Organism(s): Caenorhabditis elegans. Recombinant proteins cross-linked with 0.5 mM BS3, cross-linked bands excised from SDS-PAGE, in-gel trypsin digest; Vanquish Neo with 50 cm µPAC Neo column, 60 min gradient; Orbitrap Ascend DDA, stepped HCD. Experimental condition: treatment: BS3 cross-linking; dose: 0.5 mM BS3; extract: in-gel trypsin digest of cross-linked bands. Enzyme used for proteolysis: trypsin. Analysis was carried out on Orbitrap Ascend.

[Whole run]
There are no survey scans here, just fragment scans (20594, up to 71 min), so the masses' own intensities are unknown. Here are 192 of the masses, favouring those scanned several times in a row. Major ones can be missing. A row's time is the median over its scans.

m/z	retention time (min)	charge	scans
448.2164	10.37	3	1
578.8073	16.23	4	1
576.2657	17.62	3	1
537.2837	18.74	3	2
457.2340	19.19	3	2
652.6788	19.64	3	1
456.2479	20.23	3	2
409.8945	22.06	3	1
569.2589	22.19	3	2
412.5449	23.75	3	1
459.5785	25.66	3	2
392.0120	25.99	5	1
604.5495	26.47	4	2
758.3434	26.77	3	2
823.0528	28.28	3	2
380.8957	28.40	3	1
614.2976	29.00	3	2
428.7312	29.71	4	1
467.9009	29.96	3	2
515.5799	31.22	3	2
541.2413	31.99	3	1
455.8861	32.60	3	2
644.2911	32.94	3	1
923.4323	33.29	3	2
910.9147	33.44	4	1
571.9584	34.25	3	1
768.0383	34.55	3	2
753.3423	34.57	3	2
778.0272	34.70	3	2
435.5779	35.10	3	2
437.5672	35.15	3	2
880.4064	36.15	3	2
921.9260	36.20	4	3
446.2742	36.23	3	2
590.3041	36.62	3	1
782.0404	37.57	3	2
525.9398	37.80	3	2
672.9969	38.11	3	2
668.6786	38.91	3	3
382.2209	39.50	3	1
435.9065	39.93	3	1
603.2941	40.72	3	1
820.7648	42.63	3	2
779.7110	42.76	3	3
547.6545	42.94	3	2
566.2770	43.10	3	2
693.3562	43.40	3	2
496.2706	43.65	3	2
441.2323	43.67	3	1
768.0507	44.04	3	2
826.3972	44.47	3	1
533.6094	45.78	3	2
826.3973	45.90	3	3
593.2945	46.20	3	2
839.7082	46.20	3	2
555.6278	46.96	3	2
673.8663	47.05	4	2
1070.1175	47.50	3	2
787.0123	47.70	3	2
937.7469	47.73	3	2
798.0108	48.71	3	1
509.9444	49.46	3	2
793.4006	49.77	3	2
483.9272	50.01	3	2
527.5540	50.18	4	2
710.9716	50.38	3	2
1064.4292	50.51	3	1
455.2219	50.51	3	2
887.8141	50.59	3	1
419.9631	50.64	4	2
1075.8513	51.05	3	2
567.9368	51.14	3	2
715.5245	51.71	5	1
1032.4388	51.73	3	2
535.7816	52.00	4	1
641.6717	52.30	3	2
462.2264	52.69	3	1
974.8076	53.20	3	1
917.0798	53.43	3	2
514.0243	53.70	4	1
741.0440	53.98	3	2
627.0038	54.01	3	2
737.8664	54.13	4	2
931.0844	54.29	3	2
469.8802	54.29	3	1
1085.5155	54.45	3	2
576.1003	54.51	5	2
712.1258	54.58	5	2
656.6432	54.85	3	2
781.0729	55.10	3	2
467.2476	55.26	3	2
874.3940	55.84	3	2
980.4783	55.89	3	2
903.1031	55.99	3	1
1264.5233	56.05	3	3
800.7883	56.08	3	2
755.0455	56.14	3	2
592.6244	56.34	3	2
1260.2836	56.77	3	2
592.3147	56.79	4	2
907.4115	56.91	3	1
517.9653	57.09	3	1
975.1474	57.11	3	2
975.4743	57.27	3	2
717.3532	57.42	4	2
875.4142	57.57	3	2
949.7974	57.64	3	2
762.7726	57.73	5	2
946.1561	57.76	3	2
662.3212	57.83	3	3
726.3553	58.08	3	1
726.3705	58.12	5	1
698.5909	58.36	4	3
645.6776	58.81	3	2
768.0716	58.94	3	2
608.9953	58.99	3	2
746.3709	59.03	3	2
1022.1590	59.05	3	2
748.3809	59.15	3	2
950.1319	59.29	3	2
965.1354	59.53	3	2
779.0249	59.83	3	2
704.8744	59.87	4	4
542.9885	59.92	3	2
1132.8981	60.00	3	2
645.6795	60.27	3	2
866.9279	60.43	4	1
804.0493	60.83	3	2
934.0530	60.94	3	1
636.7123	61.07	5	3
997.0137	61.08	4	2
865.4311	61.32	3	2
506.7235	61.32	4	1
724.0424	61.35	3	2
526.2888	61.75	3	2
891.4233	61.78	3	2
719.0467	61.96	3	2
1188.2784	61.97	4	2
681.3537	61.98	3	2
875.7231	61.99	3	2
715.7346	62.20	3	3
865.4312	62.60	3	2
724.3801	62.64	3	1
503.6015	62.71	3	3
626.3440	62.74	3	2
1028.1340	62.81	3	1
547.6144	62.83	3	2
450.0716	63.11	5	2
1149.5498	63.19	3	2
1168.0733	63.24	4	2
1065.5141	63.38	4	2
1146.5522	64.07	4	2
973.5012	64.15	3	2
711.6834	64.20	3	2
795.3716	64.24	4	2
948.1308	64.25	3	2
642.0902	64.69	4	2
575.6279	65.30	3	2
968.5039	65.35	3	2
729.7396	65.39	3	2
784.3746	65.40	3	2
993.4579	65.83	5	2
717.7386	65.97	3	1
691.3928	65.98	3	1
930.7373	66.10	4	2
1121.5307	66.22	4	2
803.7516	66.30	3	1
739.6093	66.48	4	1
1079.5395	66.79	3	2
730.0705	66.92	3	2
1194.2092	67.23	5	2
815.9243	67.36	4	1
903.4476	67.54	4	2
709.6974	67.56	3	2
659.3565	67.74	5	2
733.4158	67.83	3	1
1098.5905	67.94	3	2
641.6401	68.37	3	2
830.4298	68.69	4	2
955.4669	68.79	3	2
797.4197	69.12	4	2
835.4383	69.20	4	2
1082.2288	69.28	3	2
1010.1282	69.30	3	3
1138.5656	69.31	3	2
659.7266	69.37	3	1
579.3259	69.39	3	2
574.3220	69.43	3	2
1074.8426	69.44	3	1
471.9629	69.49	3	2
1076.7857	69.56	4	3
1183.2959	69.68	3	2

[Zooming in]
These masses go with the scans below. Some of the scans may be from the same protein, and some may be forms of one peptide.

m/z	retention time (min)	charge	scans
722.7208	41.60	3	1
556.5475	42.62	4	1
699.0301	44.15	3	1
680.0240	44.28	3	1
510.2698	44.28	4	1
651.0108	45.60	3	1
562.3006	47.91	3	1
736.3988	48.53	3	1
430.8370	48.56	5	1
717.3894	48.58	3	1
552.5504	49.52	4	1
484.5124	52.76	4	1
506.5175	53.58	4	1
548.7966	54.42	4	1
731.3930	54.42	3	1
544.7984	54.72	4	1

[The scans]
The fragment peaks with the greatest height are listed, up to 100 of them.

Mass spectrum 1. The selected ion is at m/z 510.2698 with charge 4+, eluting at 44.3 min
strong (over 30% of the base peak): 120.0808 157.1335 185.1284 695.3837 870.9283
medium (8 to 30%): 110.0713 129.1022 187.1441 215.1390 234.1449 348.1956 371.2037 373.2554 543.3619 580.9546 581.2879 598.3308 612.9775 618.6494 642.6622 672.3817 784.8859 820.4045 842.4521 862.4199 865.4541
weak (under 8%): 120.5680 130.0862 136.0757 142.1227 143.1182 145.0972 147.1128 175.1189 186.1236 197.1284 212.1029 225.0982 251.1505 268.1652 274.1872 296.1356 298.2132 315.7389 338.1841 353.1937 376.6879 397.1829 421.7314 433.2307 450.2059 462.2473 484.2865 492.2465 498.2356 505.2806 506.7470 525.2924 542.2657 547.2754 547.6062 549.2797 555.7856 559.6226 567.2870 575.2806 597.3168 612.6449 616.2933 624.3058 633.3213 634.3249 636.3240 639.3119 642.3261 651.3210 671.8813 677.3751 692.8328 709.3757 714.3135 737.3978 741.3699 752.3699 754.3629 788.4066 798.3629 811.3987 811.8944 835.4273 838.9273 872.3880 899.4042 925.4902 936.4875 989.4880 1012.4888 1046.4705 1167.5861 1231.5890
Peptide: LALTASHINQM[Oxidation]FPNIHSK (confidence 0.99)
Interpreted peaks: 110.0713 is H immonium, 120.0808 is F immonium, 129.1022 is y1-H2O, 130.0862 is y1-NH3, 147.1128 is y1, 157.1335 is a2, 185.1284 is b2, 187.1441 is internal-LT-CO, 197.1284 is internal-LT-H2O, 212.1029 is internal-PN, 215.1390 is internal-LT, 225.0982 is internal-SH, 234.1449 is y2, 251.1505 is internal-HI, 296.1356 is internal-ASH, 298.2132 is b3, 338.1841 is internal-SHI, 348.1956 is y6^2, 353.1937 is y3-H2O, 371.2037 is y3, 397.1829 is internal-TASH, 421.7314 is y7^2, 462.2473 is internal-PNIH, 484.2865 is y4, 525.2924 is b10^2, 547.2754 is y14^3, 547.6062 is y14^3 isotope, 549.2797 is internal-PNIHS, 580.9546 is y15^3, 581.2879 is y15^3 isotope, 598.3308 is y5, 616.2933 is y10^2, 618.6494 is y16^3, 642.3261 is y17^3, 642.6622 is y17^3 isotope, 677.3751 is y6-H2O, 695.3837 is y6, 709.3757 is y12-CH4SO^2, 741.3699 is y12^2, 784.8859 is y13^2, 788.4066 is y14-CH4SO^2, 811.3987 is y14-H2O^2, 811.8944 is y14-NH3^2, 820.4045 is y14^2, 838.9273 is y15-CH4SO^2, 842.4521 is y7, 862.4199 is y15-NH3^2, 870.9283 is y15^2, 925.4902 is y8-CH4SO, 989.4880 is y8, 1167.5861 is y10-CH4SO, 1231.5890 is y10

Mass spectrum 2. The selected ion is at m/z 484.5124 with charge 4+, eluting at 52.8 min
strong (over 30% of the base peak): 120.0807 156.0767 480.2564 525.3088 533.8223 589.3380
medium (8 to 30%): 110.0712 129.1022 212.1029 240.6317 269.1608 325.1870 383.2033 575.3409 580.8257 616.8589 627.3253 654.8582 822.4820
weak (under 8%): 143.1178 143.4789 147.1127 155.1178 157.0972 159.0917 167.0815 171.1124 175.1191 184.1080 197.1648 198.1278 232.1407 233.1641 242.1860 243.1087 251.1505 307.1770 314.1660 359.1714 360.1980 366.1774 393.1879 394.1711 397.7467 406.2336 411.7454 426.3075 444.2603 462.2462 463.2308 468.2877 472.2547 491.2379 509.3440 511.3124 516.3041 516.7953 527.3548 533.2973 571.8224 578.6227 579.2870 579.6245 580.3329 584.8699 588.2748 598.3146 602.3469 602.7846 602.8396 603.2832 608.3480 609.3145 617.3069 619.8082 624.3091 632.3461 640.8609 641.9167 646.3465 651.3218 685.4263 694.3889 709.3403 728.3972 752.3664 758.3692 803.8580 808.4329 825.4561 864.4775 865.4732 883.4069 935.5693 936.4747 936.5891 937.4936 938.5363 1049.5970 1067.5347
Peptide: KLALTASHINQMFPNIH (confidence 0.99)
Interpreted peaks: 110.0712 is H immonium, 120.0807 is F immonium, 156.0767 is y1, 184.1080 is internal-PN-CO, 212.1029 is internal-PN, 240.6317 is y4^2, 242.1860 is b2, 243.1087 is internal-NQ, 251.1505 is y2-H2O, 269.1608 is y2, 314.1660 is y5^2, 325.1870 is internal-PNI, 359.1714 is internal-FPN, 366.1774 is y3-NH3, 383.2033 is y3, 411.7454 is b8^2, 426.3075 is b4, 462.2462 is y4-H2O, 463.2308 is y4-NH3, 468.2877 is b9^2, 472.2547 is internal-FPNI, 480.2564 is y4, 509.3440 is b5-H2O, 516.3041 is b10-H2O^2, 516.7953 is b10-NH3^2, 525.3088 is b10^2, 527.3548 is b5, 580.3329 is b11-H2O^2, 580.8257 is b11-NH3^2, 589.3380 is b11^2, 627.3253 is y5, 646.3465 is b12-NH3^2, 654.8582 is b12^2, 685.4263 is b7, 728.3972 is b13^2, 758.3692 is y6, 822.4820 is b8, 935.5693 is b9

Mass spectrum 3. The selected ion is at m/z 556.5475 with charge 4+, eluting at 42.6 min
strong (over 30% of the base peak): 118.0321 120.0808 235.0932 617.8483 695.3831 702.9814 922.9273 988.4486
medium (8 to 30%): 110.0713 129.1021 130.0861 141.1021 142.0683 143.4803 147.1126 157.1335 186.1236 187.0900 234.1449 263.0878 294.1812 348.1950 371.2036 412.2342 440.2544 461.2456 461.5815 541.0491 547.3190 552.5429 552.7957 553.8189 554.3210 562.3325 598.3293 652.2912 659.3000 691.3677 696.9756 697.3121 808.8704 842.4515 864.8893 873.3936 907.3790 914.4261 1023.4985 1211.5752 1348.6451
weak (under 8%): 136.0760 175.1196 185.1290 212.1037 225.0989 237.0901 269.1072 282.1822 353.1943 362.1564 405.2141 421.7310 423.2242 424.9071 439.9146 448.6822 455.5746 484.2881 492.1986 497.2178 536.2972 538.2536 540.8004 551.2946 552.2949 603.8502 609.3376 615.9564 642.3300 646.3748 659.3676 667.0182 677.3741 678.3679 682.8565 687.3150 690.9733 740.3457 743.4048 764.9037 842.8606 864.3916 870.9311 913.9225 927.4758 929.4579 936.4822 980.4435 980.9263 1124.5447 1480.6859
Peptide: [Carbamidomethyl]-KLALTASHINQM[Oxidation]FPNIHSK (confidence 0.45); or K[Carbamidomethyl]LALTASHINQM[Oxidation]FPNIHSK (confidence 0.45)
Too few site-determining ions to place the modification firmly.
Interpreted peaks under the best match: 110.0713 is H immonium, 120.0808 is F immonium, 129.1021 is y1-H2O, 130.0861 is y1-NH3, 141.1021 is b2-H2O^2, 147.1126 is y1, 186.1236 is b1, 234.1449 is y2, 282.1822 is b2-NH3, 348.1950 is y6^2, 353.1943 is y3-H2O, 371.2036 is y3, 412.2342 is b11^3, 421.7310 is y7^2, 440.2544 is b8^2, 461.2456 is b12^3, 461.5815 is b12^3 isotope, 484.2881 is y4, 552.2949 is prec-NH3^4, 552.5429 is prec-NH3^4 isotope, 552.7957 is prec-NH3^4 2nd isotope, 553.8189 is b10^2, 554.3210 is b10^2 isotope, 598.3293 is y5, 609.3376 is b11-NH3^2, 617.8483 is b11^2, 642.3300 is y17^3, 677.3741 is y6-H2O, 682.8565 is b12-NH3^2, 691.3677 is b12^2, 695.3831 is y6, 764.9037 is b13^2, 842.4515 is y7, 870.9311 is y15^2, 927.4758 is y16^2

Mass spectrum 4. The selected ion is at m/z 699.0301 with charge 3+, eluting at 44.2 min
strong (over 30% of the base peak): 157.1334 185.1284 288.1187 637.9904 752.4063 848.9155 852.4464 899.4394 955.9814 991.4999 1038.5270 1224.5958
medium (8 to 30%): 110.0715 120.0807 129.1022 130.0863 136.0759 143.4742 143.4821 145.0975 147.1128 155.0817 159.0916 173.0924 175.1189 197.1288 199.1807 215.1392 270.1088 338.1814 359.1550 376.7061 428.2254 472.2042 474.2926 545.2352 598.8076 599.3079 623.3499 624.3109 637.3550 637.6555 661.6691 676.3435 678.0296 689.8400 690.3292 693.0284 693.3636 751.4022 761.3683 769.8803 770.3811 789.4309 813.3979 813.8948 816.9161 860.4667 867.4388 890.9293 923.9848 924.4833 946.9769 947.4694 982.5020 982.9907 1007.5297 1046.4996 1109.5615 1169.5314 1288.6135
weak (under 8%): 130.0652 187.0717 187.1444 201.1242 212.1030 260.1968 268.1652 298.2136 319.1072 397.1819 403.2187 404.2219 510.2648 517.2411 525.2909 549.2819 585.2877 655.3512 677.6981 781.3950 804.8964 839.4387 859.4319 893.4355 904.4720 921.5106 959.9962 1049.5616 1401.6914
Compared with scan 1, the neutral mass is about 57.02 Da heavier. Shared peaks include scan 1's b2, b3, b10^2 and y1. Moved by the same mass, divided by the ion's charge: scan 1's y3 to 428.2254, y5 to 655.3512, y6 to 752.4063, y6^2 to 376.7061, y8 to 1046.4996.
Peptide: LALTASHINQM[Oxidation]FPNIH[Carbamidomethyl]SK (confidence 0.75); or other (confidence 0.25)
Interpreted peaks: 110.0715 is H immonium, 120.0807 is F immonium, 129.1022 is y1-H2O, 130.0863 is y1-NH3, 145.0975 is internal-TA-CO, 147.1128 is y1, 155.0817 is internal-TA-H2O, 157.1334 is a2, 173.0924 is internal-TA, 185.1284 is b2, 187.1444 is internal-LT-CO, 197.1288 is internal-LT-H2O, 212.1030 is internal-PN, 215.1392 is internal-LT, 298.2136 is b3, 338.1814 is internal-SHI, 376.7061 is y6^2, 397.1819 is internal-TASH, 428.2254 is y3, 525.2909 is b10^2, 598.8076 is b11^2, 599.3079 is b11^2 isotope, 637.6555 is y16^3, 637.9904 is y16^3 isotope, 655.3512 is y5, 677.6981 is prec-CH4SO^3, 678.0296 is prec-CH4SO^3 isotope, 693.0284 is prec-H2O^3, 693.3636 is prec-H2O^3 isotope, 752.4063 is y6, 761.3683 is y12-NH3^2, 769.8803 is y12^2, 770.3811 is y12^2 isotope, 781.3950 is y13-CH4SO^2, 813.3979 is y13^2, 813.8948 is y13^2 isotope, 816.9161 is y14-CH4SO^2, 848.9155 is y14^2, 867.4388 is y15-CH4SO^2, 890.9293 is y15-NH3^2, 899.4394 is y15^2, 921.5106 is b9, 923.9848 is y16-CH4SO^2, 924.4833 is y16-CH4SO^2 isotope, 946.9769 is y16-H2O^2, 947.4694 is y16-NH3^2, 955.9814 is y16^2, 982.5020 is y17-H2O^2, 982.9907 is y17-NH3^2, 991.4999 is y17^2, 1046.4996 is y8, 1288.6135 is y10, 1401.6914 is y11

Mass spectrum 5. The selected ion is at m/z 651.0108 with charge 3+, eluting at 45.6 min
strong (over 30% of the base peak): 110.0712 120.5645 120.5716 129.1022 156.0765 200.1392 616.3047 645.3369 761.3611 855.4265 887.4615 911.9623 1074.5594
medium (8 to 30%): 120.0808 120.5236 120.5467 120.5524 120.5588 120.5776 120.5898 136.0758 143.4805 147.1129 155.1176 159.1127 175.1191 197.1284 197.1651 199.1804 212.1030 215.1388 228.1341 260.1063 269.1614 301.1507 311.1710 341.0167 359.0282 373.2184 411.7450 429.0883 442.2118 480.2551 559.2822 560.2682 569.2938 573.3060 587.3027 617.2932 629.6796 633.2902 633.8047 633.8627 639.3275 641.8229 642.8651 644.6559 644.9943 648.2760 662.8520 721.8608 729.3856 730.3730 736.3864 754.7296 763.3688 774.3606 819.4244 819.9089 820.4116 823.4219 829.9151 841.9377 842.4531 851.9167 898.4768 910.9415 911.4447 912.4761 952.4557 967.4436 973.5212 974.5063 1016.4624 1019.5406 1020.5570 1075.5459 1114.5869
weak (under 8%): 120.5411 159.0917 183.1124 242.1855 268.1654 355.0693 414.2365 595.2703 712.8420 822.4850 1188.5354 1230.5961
Against scan 2, this peptide measures about 15.99 Da heavier. Recurring here: scan 2's b2, b8, b8^2, y1, y2 and y4. Moved by the same mass, divided by the ion's charge: that scan's b12^2 to 662.8520, b13^2 to 736.3864, y6 to 774.3606.
Peptide: KLALTASHINQM[Oxidation]FPNIH (confidence 0.99)
Interpreted peaks: 110.0712 is H immonium, 120.0808 is F immonium, 156.0765 is y1, 242.1855 is b2, 269.1614 is y2, 411.7450 is b8^2, 480.2551 is y4, 629.6796 is prec-CH4SO^3, 633.8047 is y10^2, 645.3369 is prec-NH3^3, 662.8520 is b12^2, 712.8420 is y12^2, 736.3864 is b13^2, 763.3688 is y13^2, 774.3606 is y6, 819.9089 is y14^2, 820.4116 is y14^2 isotope, 822.4850 is b8, 823.4219 is y15-CH4SO^2, 841.9377 is b15^2, 855.4265 is y15^2, 898.4768 is b16^2, 911.9623 is y16^2, 1016.4624 is y8

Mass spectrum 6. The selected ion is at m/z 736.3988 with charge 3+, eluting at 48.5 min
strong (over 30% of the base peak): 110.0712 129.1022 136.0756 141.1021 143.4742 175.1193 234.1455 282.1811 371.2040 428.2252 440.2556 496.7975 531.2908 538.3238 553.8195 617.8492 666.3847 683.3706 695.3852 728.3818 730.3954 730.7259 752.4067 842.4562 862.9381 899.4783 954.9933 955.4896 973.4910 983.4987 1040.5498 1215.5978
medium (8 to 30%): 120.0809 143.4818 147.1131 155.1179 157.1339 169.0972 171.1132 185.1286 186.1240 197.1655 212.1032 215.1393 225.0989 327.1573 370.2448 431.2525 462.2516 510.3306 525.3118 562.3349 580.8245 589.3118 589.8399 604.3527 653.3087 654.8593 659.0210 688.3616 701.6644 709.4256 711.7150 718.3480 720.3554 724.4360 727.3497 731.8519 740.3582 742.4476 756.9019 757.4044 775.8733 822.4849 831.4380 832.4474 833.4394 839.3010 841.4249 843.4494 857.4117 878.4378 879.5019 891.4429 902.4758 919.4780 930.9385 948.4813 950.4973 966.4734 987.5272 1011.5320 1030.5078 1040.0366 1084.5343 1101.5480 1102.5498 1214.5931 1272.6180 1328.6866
Compared with scan 1, the neutral mass is about 169.12 Da heavier. Shared peaks include scan 1's y1, y2, y3, y6 and y7.
Peptide: [Carbamidomethyl]-KLALTASHINQMFPNIHSK (confidence 0.55); or K[Carbamidomethyl]LALTASHINQMFPNIHSK (confidence 0.30)
Too few site-determining ions to place the modification firmly.
Interpreted peaks under the best match: 110.0712 is H immonium, 120.0809 is F immonium, 129.1022 is y1-H2O, 141.1021 is b2-H2O^2, 147.1131 is y1, 157.1339 is internal-LA-CO, 185.1286 is internal-LA, 186.1240 is b1, 212.1032 is internal-PN, 215.1393 is internal-LT, 225.0989 is internal-SH, 234.1455 is y2, 282.1811 is b2-NH3, 370.2448 is b3, 371.2040 is y3, 431.2525 is b8-H2O^2, 440.2556 is b8^2, 496.7975 is b9^2, 553.8195 is b10^2, 617.8492 is b11^2, 683.3706 is b12^2, 695.3852 is y6, 724.4360 is b7-H2O, 730.3954 is prec-H2O^3, 730.7259 is prec-NH3^3, 742.4476 is b7, 756.9019 is b13^2, 757.4044 is b13^2 isotope, 842.4562 is y7, 862.9381 is y15^2, 879.5019 is b8, 919.4780 is y16^2, 954.9933 is y17^2, 955.4896 is y8-H2O, 973.4910 is y8, 987.5272 is b17^2, 1011.5320 is y18^2, 1084.5343 is y9-NH3, 1101.5480 is y9, 1102.5498 is y9 isotope, 1215.5978 is y10, 1328.6866 is y11

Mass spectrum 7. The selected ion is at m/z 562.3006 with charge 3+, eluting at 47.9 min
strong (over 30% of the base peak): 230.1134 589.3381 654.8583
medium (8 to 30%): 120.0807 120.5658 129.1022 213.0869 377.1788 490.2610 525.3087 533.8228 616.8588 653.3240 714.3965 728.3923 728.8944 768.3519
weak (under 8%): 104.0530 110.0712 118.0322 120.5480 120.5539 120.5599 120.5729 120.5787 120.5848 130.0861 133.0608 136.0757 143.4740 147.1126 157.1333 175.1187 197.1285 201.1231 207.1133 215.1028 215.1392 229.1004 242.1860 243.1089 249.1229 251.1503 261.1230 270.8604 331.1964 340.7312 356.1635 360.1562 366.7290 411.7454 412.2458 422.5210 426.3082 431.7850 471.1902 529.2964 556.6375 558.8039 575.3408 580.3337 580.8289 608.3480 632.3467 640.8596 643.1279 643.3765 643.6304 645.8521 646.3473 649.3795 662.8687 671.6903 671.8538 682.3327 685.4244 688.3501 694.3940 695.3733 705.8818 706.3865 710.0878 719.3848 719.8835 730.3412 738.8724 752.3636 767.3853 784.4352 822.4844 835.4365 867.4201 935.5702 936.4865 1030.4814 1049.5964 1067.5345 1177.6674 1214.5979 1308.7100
Compared with scan 2, this peptide measures about 250.14 Da lighter. Shared peaks include scan 2's b7, b8, b8^2, b9, b10^2, b11^2, b12^2 and b13^2. Shifted by that mass: that scan's y3 to 133.0608 (y1 here), y4 to 230.1134 (y2 here), y5 to 377.1788 (y3 here).
Peptide: KLALTASHINQMFPN (confidence 0.99)
Interpreted peaks: 104.0530 is M immonium, 110.0712 is H immonium, 120.0807 is F immonium, 133.0608 is y1, 197.1285 is internal-LT-H2O, 213.0869 is y2-NH3, 215.1392 is internal-LT, 230.1134 is y2, 242.1860 is b2, 243.1089 is internal-NQ, 251.1503 is internal-HI, 360.1562 is y3-NH3, 377.1788 is y3, 411.7454 is b8^2, 426.3082 is b4, 525.3087 is b10^2, 580.3337 is b11-H2O^2, 580.8289 is b11-NH3^2, 589.3381 is b11^2, 645.8521 is b12-H2O^2, 646.3473 is b12-NH3^2, 654.8583 is b12^2, 685.4244 is b7, 719.3848 is b13-H2O^2, 719.8835 is b13-NH3^2, 728.3923 is b13^2, 728.8944 is b13^2 isotope, 822.4844 is b8, 935.5702 is b9, 1177.6674 is b11, 1308.7100 is b12

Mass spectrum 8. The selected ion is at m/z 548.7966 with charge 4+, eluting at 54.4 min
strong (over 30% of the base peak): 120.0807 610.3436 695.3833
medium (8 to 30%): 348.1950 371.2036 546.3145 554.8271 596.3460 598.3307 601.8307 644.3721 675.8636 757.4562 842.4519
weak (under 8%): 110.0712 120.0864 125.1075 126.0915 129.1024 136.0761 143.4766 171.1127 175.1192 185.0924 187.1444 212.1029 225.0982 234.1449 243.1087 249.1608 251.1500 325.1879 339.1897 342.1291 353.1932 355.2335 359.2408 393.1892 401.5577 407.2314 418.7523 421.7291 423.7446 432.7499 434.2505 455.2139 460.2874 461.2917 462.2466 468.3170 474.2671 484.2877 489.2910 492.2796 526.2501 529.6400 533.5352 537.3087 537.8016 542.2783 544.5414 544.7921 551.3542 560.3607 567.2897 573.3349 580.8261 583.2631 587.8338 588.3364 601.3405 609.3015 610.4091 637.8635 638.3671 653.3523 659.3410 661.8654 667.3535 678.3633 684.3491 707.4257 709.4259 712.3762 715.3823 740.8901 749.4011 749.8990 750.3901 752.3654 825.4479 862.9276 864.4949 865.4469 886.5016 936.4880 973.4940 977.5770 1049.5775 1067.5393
Against scan 1, the neutral mass is about 154.11 Da heavier. Shared peaks include scan 1's y2, y3, y4, y5, y6, y6^2, y7 and y7^2.
Peptide: [Acetyl]-KLALTASHINQMFPNIHSK (confidence 0.90)
Interpreted peaks: 110.0712 is H immonium, 120.0807 is F immonium, 129.1024 is y1-H2O, 171.1127 is b1, 212.1029 is internal-PN, 225.0982 is internal-SH, 234.1449 is y2, 243.1087 is internal-NQ, 251.1500 is internal-HI, 325.1879 is internal-PNI, 339.1897 is y6-H2O^2, 348.1950 is y6^2, 353.1932 is y3-H2O, 355.2335 is b3, 371.2036 is y3, 407.2314 is b11^3, 421.7291 is y7^2, 423.7446 is b8-H2O^2, 432.7499 is b8^2, 462.2466 is internal-PNIH, 468.3170 is b4, 484.2877 is y4, 489.2910 is b9^2, 537.3087 is b10-H2O^2, 537.8016 is b10-NH3^2, 542.2783 is y9-H2O^2, 544.5414 is prec-NH3^4, 544.7921 is prec-NH3^4 isotope, 546.3145 is b10^2, 551.3542 is b5-H2O, 598.3307 is y5, 601.3405 is b11-H2O^2, 601.8307 is b11-NH3^2, 610.3436 is b11^2, 667.3535 is b12-NH3^2, 675.8636 is b12^2, 678.3633 is y6-NH3, 695.3833 is y6, 709.4259 is b7-H2O, 740.8901 is b13-NH3^2, 749.4011 is b13^2, 749.8990 is b13^2 isotope, 842.4519 is y7, 862.9276 is y15^2, 864.4949 is b8, 973.4940 is y8, 977.5770 is b9

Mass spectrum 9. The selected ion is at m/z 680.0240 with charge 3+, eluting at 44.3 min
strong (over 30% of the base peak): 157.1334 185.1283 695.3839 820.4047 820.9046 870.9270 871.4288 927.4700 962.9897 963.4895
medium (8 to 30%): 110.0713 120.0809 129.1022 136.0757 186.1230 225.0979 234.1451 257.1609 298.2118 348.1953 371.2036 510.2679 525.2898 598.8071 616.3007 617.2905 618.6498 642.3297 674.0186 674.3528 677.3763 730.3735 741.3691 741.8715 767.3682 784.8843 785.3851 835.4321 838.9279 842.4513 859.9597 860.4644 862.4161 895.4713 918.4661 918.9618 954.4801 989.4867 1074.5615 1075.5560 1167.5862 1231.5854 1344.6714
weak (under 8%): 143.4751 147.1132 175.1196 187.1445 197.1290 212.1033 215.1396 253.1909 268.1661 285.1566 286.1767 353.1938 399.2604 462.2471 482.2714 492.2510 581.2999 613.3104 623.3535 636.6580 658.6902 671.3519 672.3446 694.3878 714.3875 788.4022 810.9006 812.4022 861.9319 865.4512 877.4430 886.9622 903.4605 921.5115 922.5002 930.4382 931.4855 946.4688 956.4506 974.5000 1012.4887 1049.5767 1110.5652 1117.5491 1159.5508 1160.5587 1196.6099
Same neutral mass as scan 1, at another charge and at about the same time. The peaks in common include that scan's y10, y10^2, y12^2, y13^2, y14^2, y15^2, y16^3 and y17^3.
Peptide: LALTASHINQM[Oxidation]FPNIHSK (confidence 0.99)
Interpreted peaks: 110.0713 is H immonium, 120.0809 is F immonium, 129.1022 is y1-H2O, 147.1132 is y1, 157.1334 is a2, 185.1283 is b2, 187.1445 is internal-LT-CO, 197.1290 is internal-LT-H2O, 212.1033 is internal-PN, 215.1396 is internal-LT, 225.0979 is internal-SH, 234.1451 is y2, 268.1661 is internal-ALT-H2O, 286.1767 is internal-ALT, 298.2118 is b3, 348.1953 is y6^2, 353.1938 is y3-H2O, 371.2036 is y3, 399.2604 is b4, 462.2471 is internal-PNIH, 525.2898 is b10^2, 581.2999 is y5-NH3, 598.8071 is b11^2, 616.3007 is y10^2, 618.6498 is y16^3, 642.3297 is y17^3, 658.6902 is prec-CH4SO^3, 672.3446 is b12^2, 674.0186 is prec-H2O^3, 674.3528 is prec-NH3^3, 677.3763 is y6-H2O, 694.3878 is b7, 695.3839 is y6, 741.3691 is y12^2, 741.8715 is y12^2 isotope, 784.8843 is y13^2, 785.3851 is y13^2 isotope, 788.4022 is y14-CH4SO^2, 820.4047 is y14^2, 820.9046 is y14^2 isotope, 838.9279 is y15-CH4SO^2, 842.4513 is y7, 862.4161 is y15-NH3^2, 870.9270 is y15^2, 871.4288 is y15^2 isotope, 895.4713 is y16-CH4SO^2, 918.4661 is y16-H2O^2, 918.9618 is y16-NH3^2, 921.5115 is b9, 927.4700 is y16^2, 946.4688 is b17^2, 954.4801 is y17-NH3^2, 962.9897 is y17^2, 963.4895 is y17^2 isotope, 989.4867 is y8, 1049.5767 is b10, 1117.5491 is y9, 1167.5862 is y10-CH4SO, 1196.6099 is b11, 1231.5854 is y10, 1344.6714 is y11

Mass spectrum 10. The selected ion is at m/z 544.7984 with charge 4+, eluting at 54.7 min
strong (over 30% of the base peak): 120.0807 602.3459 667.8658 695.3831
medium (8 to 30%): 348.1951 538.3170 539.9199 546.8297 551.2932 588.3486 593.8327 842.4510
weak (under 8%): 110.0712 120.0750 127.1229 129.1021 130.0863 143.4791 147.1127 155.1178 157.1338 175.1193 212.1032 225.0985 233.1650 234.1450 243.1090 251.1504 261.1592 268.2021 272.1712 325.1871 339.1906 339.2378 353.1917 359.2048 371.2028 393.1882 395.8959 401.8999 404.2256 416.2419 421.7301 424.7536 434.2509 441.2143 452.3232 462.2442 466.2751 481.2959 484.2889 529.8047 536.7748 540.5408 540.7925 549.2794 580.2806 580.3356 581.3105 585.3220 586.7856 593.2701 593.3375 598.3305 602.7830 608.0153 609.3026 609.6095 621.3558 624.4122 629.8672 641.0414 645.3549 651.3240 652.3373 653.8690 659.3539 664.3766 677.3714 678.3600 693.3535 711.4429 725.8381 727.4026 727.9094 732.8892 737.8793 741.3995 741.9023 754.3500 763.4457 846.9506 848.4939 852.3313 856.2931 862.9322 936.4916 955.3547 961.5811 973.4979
Relative to scan 8, the neutral mass is about 15.99 Da lighter. Recurring here: scan 8's y4, y5, y6, y6^2, y7, y7^2, y8 and y15^2. Shifted by that mass, divided by the ion's charge: scan 8's b1 to 155.1178, b3 to 339.2378, b4 to 452.3232, b8 to 848.4939, b8^2 to 424.7536.
Peptide: [Delta:H(2)C(2)]-KLALTASHINQMFPNIHSK (confidence 0.90)
Interpreted peaks: 110.0712 is H immonium, 120.0807 is F immonium, 127.1229 is a1, 129.1021 is y1-H2O, 130.0863 is y1-NH3, 147.1127 is y1, 155.1178 is b1, 212.1032 is internal-PN, 225.0985 is internal-SH, 234.1450 is y2, 243.1090 is internal-NQ, 251.1504 is internal-HI, 268.2021 is b2, 325.1871 is internal-PNI, 339.1906 is y6-H2O^2, 339.2378 is b3, 348.1951 is y6^2, 353.1917 is y3-H2O, 371.2028 is y3, 401.8999 is b11^3, 416.2419 is b8-NH3^2, 421.7301 is y7^2, 424.7536 is b8^2, 452.3232 is b4, 462.2442 is internal-PNIH, 466.2751 is y4-H2O, 481.2959 is b9^2, 484.2889 is y4, 529.8047 is b10-NH3^2, 538.3170 is b10^2, 540.5408 is prec-NH3^4, 540.7925 is prec-NH3^4 isotope, 549.2794 is internal-PNIHS, 581.3105 is y5-NH3, 593.3375 is b11-H2O^2, 593.8327 is b11-NH3^2, 598.3305 is y5, 602.3459 is b11^2, 624.4122 is b6, 659.3539 is b12-NH3^2, 667.8658 is b12^2, 678.3600 is y6-NH3, 695.3831 is y6, 711.4429 is b7, 732.8892 is b13-NH3^2, 741.3995 is b13^2, 741.9023 is b13^2 isotope, 842.4510 is y7, 846.9506 is b15^2, 848.4939 is b8, 862.9322 is y15^2, 961.5811 is b9, 973.4979 is y8

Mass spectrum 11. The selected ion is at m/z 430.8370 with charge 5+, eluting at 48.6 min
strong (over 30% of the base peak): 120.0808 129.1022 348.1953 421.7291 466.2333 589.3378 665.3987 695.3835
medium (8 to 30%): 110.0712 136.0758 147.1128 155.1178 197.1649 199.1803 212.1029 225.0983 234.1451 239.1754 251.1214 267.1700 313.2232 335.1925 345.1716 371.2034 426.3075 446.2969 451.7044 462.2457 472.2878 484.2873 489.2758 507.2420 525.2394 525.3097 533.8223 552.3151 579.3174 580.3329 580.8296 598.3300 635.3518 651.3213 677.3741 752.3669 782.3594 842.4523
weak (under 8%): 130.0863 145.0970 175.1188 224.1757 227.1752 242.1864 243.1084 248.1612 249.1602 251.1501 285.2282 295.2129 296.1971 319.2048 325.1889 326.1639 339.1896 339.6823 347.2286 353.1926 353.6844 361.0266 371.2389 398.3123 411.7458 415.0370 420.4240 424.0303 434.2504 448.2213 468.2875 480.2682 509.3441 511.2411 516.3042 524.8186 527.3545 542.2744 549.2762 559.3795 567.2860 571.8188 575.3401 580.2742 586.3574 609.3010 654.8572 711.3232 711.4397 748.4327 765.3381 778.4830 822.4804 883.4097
Against scan 10, the neutral mass is about 26.02 Da lighter. Recurring here: scan 10's y2, y3, y4, y5, y6, y6^2, y7 and y7^2. Shifted by that mass, divided by the ion's charge: that scan's b2 to 242.1864, b3 to 313.2232, b4 to 426.3075, b8 to 822.4804, b8^2 to 411.7458.
Peptide: KLALTASHINQMFPNIHSK (confidence 0.99)
Interpreted peaks: 110.0712 is H immonium, 120.0808 is F immonium, 129.1022 is y1-H2O, 130.0863 is y1-NH3, 147.1128 is y1, 212.1029 is internal-PN, 224.1757 is b2-H2O, 225.0983 is internal-SH, 234.1451 is y2, 242.1864 is b2, 243.1084 is internal-NQ, 251.1501 is internal-HI, 285.2282 is a3, 295.2129 is b3-H2O, 296.1971 is b3-NH3, 313.2232 is b3, 325.1889 is internal-PNI, 339.1896 is y6-H2O^2, 339.6823 is y6-NH3^2, 348.1953 is y6^2, 353.1926 is y3-H2O, 371.2034 is y3, 398.3123 is a4, 411.7458 is b8^2, 421.7291 is y7^2, 426.3075 is b4, 462.2457 is internal-PNIH, 468.2875 is b9^2, 484.2873 is y4, 509.3441 is b5-H2O, 516.3042 is b10-H2O^2, 525.3097 is b10^2, 527.3545 is b5, 542.2744 is y9-H2O^2, 549.2762 is internal-PNIHS, 580.3329 is b11-H2O^2, 580.8296 is b11-NH3^2, 589.3378 is b11^2, 598.3300 is y5, 654.8572 is b12^2, 677.3741 is y6-H2O, 695.3835 is y6, 822.4804 is b8, 842.4523 is y7

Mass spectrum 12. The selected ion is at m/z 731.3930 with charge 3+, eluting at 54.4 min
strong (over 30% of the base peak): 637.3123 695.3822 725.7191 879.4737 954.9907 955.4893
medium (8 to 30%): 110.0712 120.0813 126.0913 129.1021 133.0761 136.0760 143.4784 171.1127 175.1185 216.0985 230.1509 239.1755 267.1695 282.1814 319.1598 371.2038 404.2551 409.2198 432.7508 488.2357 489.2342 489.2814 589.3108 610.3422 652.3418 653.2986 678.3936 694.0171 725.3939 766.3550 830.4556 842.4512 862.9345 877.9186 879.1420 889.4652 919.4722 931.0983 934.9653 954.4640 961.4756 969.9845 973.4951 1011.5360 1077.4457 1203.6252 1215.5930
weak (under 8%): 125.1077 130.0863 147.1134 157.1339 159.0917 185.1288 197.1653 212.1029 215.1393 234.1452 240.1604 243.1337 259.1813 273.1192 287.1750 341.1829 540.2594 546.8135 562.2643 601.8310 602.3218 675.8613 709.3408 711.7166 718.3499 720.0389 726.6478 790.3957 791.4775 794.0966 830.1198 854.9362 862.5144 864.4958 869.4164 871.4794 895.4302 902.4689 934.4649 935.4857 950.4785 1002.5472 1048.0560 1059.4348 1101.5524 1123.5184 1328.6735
Same neutral mass as scan 8, in a different charge state and at about the same time. Recurring here: that scan's b11^2, b12^2, y2, y3, y6, y7, y8 and y15^2.
Peptide: [Acetyl]-KLALTASHINQMFPNIHSK (confidence 0.80); or K[Acetyl]LALTASHINQMFPNIHSK (confidence 0.05)
Too few site-determining ions to place the modification firmly.
Interpreted peaks under the best match: 110.0712 is H immonium, 120.0813 is F immonium, 129.1021 is y1-H2O, 130.0863 is y1-NH3, 147.1134 is y1, 171.1127 is b1, 234.1452 is y2, 267.1695 is b2-NH3, 371.2038 is y3, 409.2198 is internal-ASHI, 432.7508 is b8^2, 601.8310 is b11-NH3^2, 610.3422 is b11^2, 675.8613 is b12^2, 695.3822 is y6, 725.3939 is prec-H2O^3, 725.7191 is prec-NH3^3, 842.4512 is y7, 854.9362 is b15^2, 862.9345 is y15^2, 864.4958 is b8, 919.4722 is y16^2, 954.9907 is y17^2, 955.4893 is y8-H2O, 973.4951 is y8, 1011.5360 is y18^2, 1101.5524 is y9, 1215.5930 is y10, 1328.6735 is y11

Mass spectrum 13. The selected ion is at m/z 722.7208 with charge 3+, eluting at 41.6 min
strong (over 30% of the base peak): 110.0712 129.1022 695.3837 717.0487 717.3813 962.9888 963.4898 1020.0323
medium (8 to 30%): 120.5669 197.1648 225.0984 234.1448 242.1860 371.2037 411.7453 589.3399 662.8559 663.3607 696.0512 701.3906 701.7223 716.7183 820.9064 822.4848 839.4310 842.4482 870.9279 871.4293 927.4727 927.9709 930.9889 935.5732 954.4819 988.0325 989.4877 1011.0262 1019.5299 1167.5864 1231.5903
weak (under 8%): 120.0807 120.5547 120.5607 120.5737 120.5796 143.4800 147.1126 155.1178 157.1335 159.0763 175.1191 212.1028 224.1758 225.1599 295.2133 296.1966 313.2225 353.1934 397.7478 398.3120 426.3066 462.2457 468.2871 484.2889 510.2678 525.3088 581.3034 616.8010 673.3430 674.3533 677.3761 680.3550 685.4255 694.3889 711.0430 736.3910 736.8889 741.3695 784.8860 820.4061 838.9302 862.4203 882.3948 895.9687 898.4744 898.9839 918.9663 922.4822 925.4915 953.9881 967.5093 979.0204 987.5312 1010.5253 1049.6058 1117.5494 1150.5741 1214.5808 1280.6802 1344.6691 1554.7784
Relative to scan 11, the neutral mass is about 15.99 Da heavier. Shared peaks include scan 11's b10^2, b11^2, y1, y2, y3, y4, y6 and y7. Moved by the same mass, divided by the ion's charge: scan 11's b12^2 to 662.8559.
Peptide: KLALTASHINQM[Oxidation]FPNIHSK (confidence 0.99)
Interpreted peaks: 110.0712 is H immonium, 120.0807 is F immonium, 129.1022 is y1-H2O, 147.1126 is y1, 159.0763 is internal-AS, 212.1028 is internal-PN, 224.1758 is b2-H2O, 225.0984 is internal-SH, 225.1599 is b2-NH3, 234.1448 is y2, 242.1860 is b2, 295.2133 is b3-H2O, 296.1966 is b3-NH3, 313.2225 is b3, 353.1934 is y3-H2O, 371.2037 is y3, 398.3120 is a4, 411.7453 is b8^2, 426.3066 is b4, 462.2457 is internal-PNIH, 468.2871 is b9^2, 484.2889 is y4, 525.3088 is b10^2, 581.3034 is y5-NH3, 589.3399 is b11^2, 662.8559 is b12^2, 663.3607 is b12^2 isotope, 677.3761 is y6-H2O, 685.4255 is b7, 695.3837 is y6, 701.3906 is prec-CH4SO^3, 701.7223 is prec-CH4SO^3 isotope, 716.7183 is prec-H2O^3, 717.0487 is prec-NH3^3, 717.3813 is prec-NH3^3 isotope, 736.3910 is b13^2, 736.8889 is b13^2 isotope, 741.3695 is y12^2, 784.8860 is y13^2, 820.4061 is y14^2, 820.9064 is y14^2 isotope, 822.4848 is b8, 838.9302 is y15-CH4SO^2, 839.4310 is y15-CH4SO^2 isotope, 842.4482 is y7, 862.4203 is y15-NH3^2, 870.9279 is y15^2, 871.4293 is y15^2 isotope, 898.4744 is b16^2, 898.9839 is b16^2 isotope, 925.4915 is y8-CH4SO, 927.4727 is y16^2, 927.9709 is y16^2 isotope, 930.9889 is y17-CH4SO^2, 935.5732 is b9, 953.9881 is y17-H2O^2, 954.4819 is y17-NH3^2, 962.9888 is y17^2, 963.4898 is y17^2 isotope, 987.5312 is y18-CH4SO^2, 988.0325 is y18-CH4SO^2 isotope, 989.4877 is y8, 1010.5253 is b18^2, 1011.0262 is y18-NH3^2, 1019.5299 is y18^2, 1020.0323 is y18^2 isotope, 1049.6058 is b10, 1117.5494 is y9, 1167.5864 is y10-CH4SO, 1231.5903 is y10, 1280.6802 is y11-CH4SO, 1344.6691 is y11

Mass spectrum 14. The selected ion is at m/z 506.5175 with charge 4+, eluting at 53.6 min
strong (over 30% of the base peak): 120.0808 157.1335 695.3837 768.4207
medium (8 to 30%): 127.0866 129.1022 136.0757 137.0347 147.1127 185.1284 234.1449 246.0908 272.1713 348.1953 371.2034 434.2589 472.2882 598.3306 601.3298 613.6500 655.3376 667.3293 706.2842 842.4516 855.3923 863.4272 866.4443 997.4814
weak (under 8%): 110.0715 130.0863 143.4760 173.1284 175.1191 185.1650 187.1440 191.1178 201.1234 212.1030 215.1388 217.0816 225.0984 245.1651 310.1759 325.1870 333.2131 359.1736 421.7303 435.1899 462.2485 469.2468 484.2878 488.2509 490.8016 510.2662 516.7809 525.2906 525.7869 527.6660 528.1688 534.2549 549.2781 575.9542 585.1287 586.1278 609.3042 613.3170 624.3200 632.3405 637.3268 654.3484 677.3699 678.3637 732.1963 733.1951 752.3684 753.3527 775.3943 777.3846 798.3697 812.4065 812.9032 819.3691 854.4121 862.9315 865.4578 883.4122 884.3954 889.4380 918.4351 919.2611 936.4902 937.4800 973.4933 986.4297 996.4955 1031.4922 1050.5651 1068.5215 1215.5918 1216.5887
Against scan 1, this peptide measures about 15.01 Da lighter. Shared peaks include that scan's y2, y3, y4, y5, y6, y6^2, y7 and y7^2. Moved by the same mass, divided by the ion's charge: scan 1's y10 to 1216.5887, y13^2 to 777.3846, y14^2 to 812.9032, y15^2 to 863.4272, y15^3 to 575.9542.
Peptide: LALTASHIN[Deamidated]QMFPNIHSK (confidence 0.55); or LALTASHINQ[Deamidated]MFPNIHSK (confidence 0.30); or other (confidence 0.15)
Too few site-determining ions to place the modification firmly.
Interpreted peaks under the best match: 110.0715 is H immonium, 120.0808 is F immonium, 129.1022 is y1-H2O, 130.0863 is y1-NH3, 147.1127 is y1, 157.1335 is a2, 185.1284 is b2, 187.1440 is internal-LT-CO, 212.1030 is internal-PN, 215.1388 is internal-LT, 225.0984 is internal-SH, 234.1449 is y2, 325.1870 is internal-PNI, 348.1953 is y6^2, 359.1736 is internal-FPN, 371.2034 is y3, 421.7303 is y7^2, 462.2485 is internal-PNIH, 484.2878 is y4, 516.7809 is b10-H2O^2, 525.7869 is b10^2, 549.2781 is internal-PNIHS, 575.9542 is y15^3, 598.3306 is y5, 613.6500 is y16^3, 637.3268 is y17^3, 677.3699 is y6-H2O, 678.3637 is y6-NH3, 695.3837 is y6, 777.3846 is y13^2, 812.9032 is y14^2, 842.4516 is y7, 854.4121 is y15-H2O^2, 863.4272 is y15^2, 973.4933 is y8, 1050.5651 is b10, 1216.5887 is y10

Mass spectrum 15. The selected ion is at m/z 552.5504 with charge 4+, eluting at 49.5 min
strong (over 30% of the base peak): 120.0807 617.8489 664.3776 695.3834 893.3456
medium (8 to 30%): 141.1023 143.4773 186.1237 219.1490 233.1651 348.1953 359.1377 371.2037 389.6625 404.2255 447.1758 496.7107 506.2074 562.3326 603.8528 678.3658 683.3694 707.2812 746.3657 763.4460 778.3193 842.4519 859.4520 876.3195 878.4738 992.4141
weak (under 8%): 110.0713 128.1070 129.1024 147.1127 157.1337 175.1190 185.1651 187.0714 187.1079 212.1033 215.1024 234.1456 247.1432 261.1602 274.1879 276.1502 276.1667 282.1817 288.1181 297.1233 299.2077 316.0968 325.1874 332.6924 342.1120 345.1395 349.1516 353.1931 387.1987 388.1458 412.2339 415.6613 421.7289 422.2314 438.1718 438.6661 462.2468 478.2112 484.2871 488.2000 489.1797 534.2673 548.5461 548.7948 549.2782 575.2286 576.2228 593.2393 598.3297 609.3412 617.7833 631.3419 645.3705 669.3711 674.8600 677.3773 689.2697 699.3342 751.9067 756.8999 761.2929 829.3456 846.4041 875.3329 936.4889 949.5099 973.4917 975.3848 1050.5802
Peptide: K[Carbamidomethyl]LALTASHINQMFPNIHSK (confidence 0.45); or [Carbamidomethyl]-KLALTASHINQMFPNIHSK (confidence 0.40)
Too few site-determining ions to place the modification firmly.
Interpreted peaks under the best match: 110.0713 is H immonium, 120.0807 is F immonium, 129.1024 is y1-H2O, 141.1023 is b2-H2O^2, 147.1127 is y1, 233.1651 is b4-H2O^2, 234.1456 is y2, 282.1817 is b2-NH3, 299.2077 is b2, 325.1874 is internal-PNI, 348.1953 is y6^2, 353.1931 is y3-H2O, 371.2037 is y3, 412.2339 is b11^3, 421.7289 is y7^2, 422.2314 is y7^2 isotope, 462.2468 is internal-PNIH, 484.2871 is y4, 549.2782 is internal-PNIHS, 598.3297 is y5, 609.3412 is b11-NH3^2, 617.8489 is b11^2, 674.8600 is b12-NH3^2, 677.3773 is y6-H2O, 683.3694 is b12^2, 695.3834 is y6, 756.8999 is b13^2, 842.4519 is y7, 973.4917 is y8

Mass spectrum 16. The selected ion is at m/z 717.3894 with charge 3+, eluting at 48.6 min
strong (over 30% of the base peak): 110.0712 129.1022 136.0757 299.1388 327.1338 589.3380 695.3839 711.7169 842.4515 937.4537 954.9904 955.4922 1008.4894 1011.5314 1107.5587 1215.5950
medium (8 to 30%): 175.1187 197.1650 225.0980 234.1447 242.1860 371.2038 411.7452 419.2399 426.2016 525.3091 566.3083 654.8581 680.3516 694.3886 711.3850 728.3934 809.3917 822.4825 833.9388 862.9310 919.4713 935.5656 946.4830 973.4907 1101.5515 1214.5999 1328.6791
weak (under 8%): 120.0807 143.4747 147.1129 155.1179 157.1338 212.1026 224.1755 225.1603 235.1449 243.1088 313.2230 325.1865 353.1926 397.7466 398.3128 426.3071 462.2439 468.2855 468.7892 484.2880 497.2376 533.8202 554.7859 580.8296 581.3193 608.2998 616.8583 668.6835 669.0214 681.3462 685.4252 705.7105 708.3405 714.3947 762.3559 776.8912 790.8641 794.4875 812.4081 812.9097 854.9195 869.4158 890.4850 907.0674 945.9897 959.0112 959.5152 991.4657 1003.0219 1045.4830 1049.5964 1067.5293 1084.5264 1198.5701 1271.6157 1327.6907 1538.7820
The same neutral mass as scan 11, at another charge and at about the same time. Shared peaks include scan 11's b11^2, b12^2, y1, y2, y3, y4, y6 and y7.
Peptide: KLALTASHINQMFPNIHSK (confidence 0.99)
Interpreted peaks: 110.0712 is H immonium, 120.0807 is F immonium, 129.1022 is y1-H2O, 147.1129 is y1, 212.1026 is internal-PN, 224.1755 is b2-H2O, 225.0980 is internal-SH, 225.1603 is b2-NH3, 234.1447 is y2, 242.1860 is b2, 243.1088 is internal-NQ, 313.2230 is b3, 325.1865 is internal-PNI, 353.1926 is y3-H2O, 371.2038 is y3, 398.3128 is a4, 411.7452 is b8^2, 426.3071 is b4, 462.2439 is internal-PNIH, 468.2855 is b9^2, 468.7892 is b9^2 isotope, 484.2880 is y4, 525.3091 is b10^2, 580.8296 is b11-NH3^2, 589.3380 is b11^2, 608.2998 is y10^2, 654.8581 is b12^2, 685.4252 is b7, 695.3839 is y6, 711.3850 is prec-H2O^3, 711.7169 is prec-NH3^3, 728.3934 is b13^2, 776.8912 is y13^2, 794.4875 is a8, 812.4081 is y14^2, 812.9097 is y14^2 isotope, 822.4825 is b8, 833.9388 is b15^2, 842.4515 is y7, 862.9310 is y15^2, 890.4850 is b16^2, 919.4713 is y16^2, 935.5656 is b9, 945.9897 is y17-H2O^2, 946.4830 is y17-NH3^2, 954.9904 is y17^2, 955.4922 is y17^2 isotope, 959.0112 is b17^2, 959.5152 is b17^2 isotope, 973.4907 is y8, 1003.0219 is y18-NH3^2, 1011.5314 is y18^2, 1084.5264 is y9-NH3, 1101.5515 is y9, 1198.5701 is y10-NH3, 1215.5950 is y10, 1328.6791 is y11

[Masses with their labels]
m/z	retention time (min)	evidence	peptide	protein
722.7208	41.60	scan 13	KLALTASHINQM[Oxidation]FPNIHSK	dpy-26
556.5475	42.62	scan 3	[Carbamidomethyl]-KLALTASHINQM[Oxidation]FPNIHSK (site uncertain)	dpy-26
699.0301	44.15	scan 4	LALTASHINQM[Oxidation]FPNIH[Carbamidomethyl]SK (uncertain)	dpy-26, if the peptide is right
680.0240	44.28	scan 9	LALTASHINQM[Oxidation]FPNIHSK	dpy-26
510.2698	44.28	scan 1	LALTASHINQM[Oxidation]FPNIHSK	dpy-26
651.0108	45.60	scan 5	KLALTASHINQM[Oxidation]FPNIH	dpy-26
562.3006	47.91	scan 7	KLALTASHINQMFPN	dpy-26
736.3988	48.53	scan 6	[Carbamidomethyl]-KLALTASHINQMFPNIHSK (site uncertain)	dpy-26
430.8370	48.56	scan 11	KLALTASHINQMFPNIHSK	dpy-26
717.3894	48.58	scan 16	KLALTASHINQMFPNIHSK	dpy-26
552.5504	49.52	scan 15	K[Carbamidomethyl]LALTASHINQMFPNIHSK (site uncertain)	dpy-26
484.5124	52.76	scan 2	KLALTASHINQMFPNIH	dpy-26
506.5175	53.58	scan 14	LALTASHIN[Deamidated]QMFPNIHSK (site uncertain)	dpy-26
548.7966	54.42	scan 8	[Acetyl]-KLALTASHINQMFPNIHSK	dpy-26
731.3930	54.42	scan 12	[Acetyl]-KLALTASHINQMFPNIHSK (site uncertain)	dpy-26
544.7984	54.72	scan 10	[Delta:H(2)C(2)]-KLALTASHINQMFPNIHSK	dpy-26

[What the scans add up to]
- Scans 1, 2, 3, 5, 6, 7, 8, 9, 10, 11, 12, 13, 14, 15 and 16: 4 peptides of Condensin complex subunit dpy-26 (dpy-26, G5EGE9). These scans cover residues 958-976 of its 1263 residues. Scan 4 may belong here too.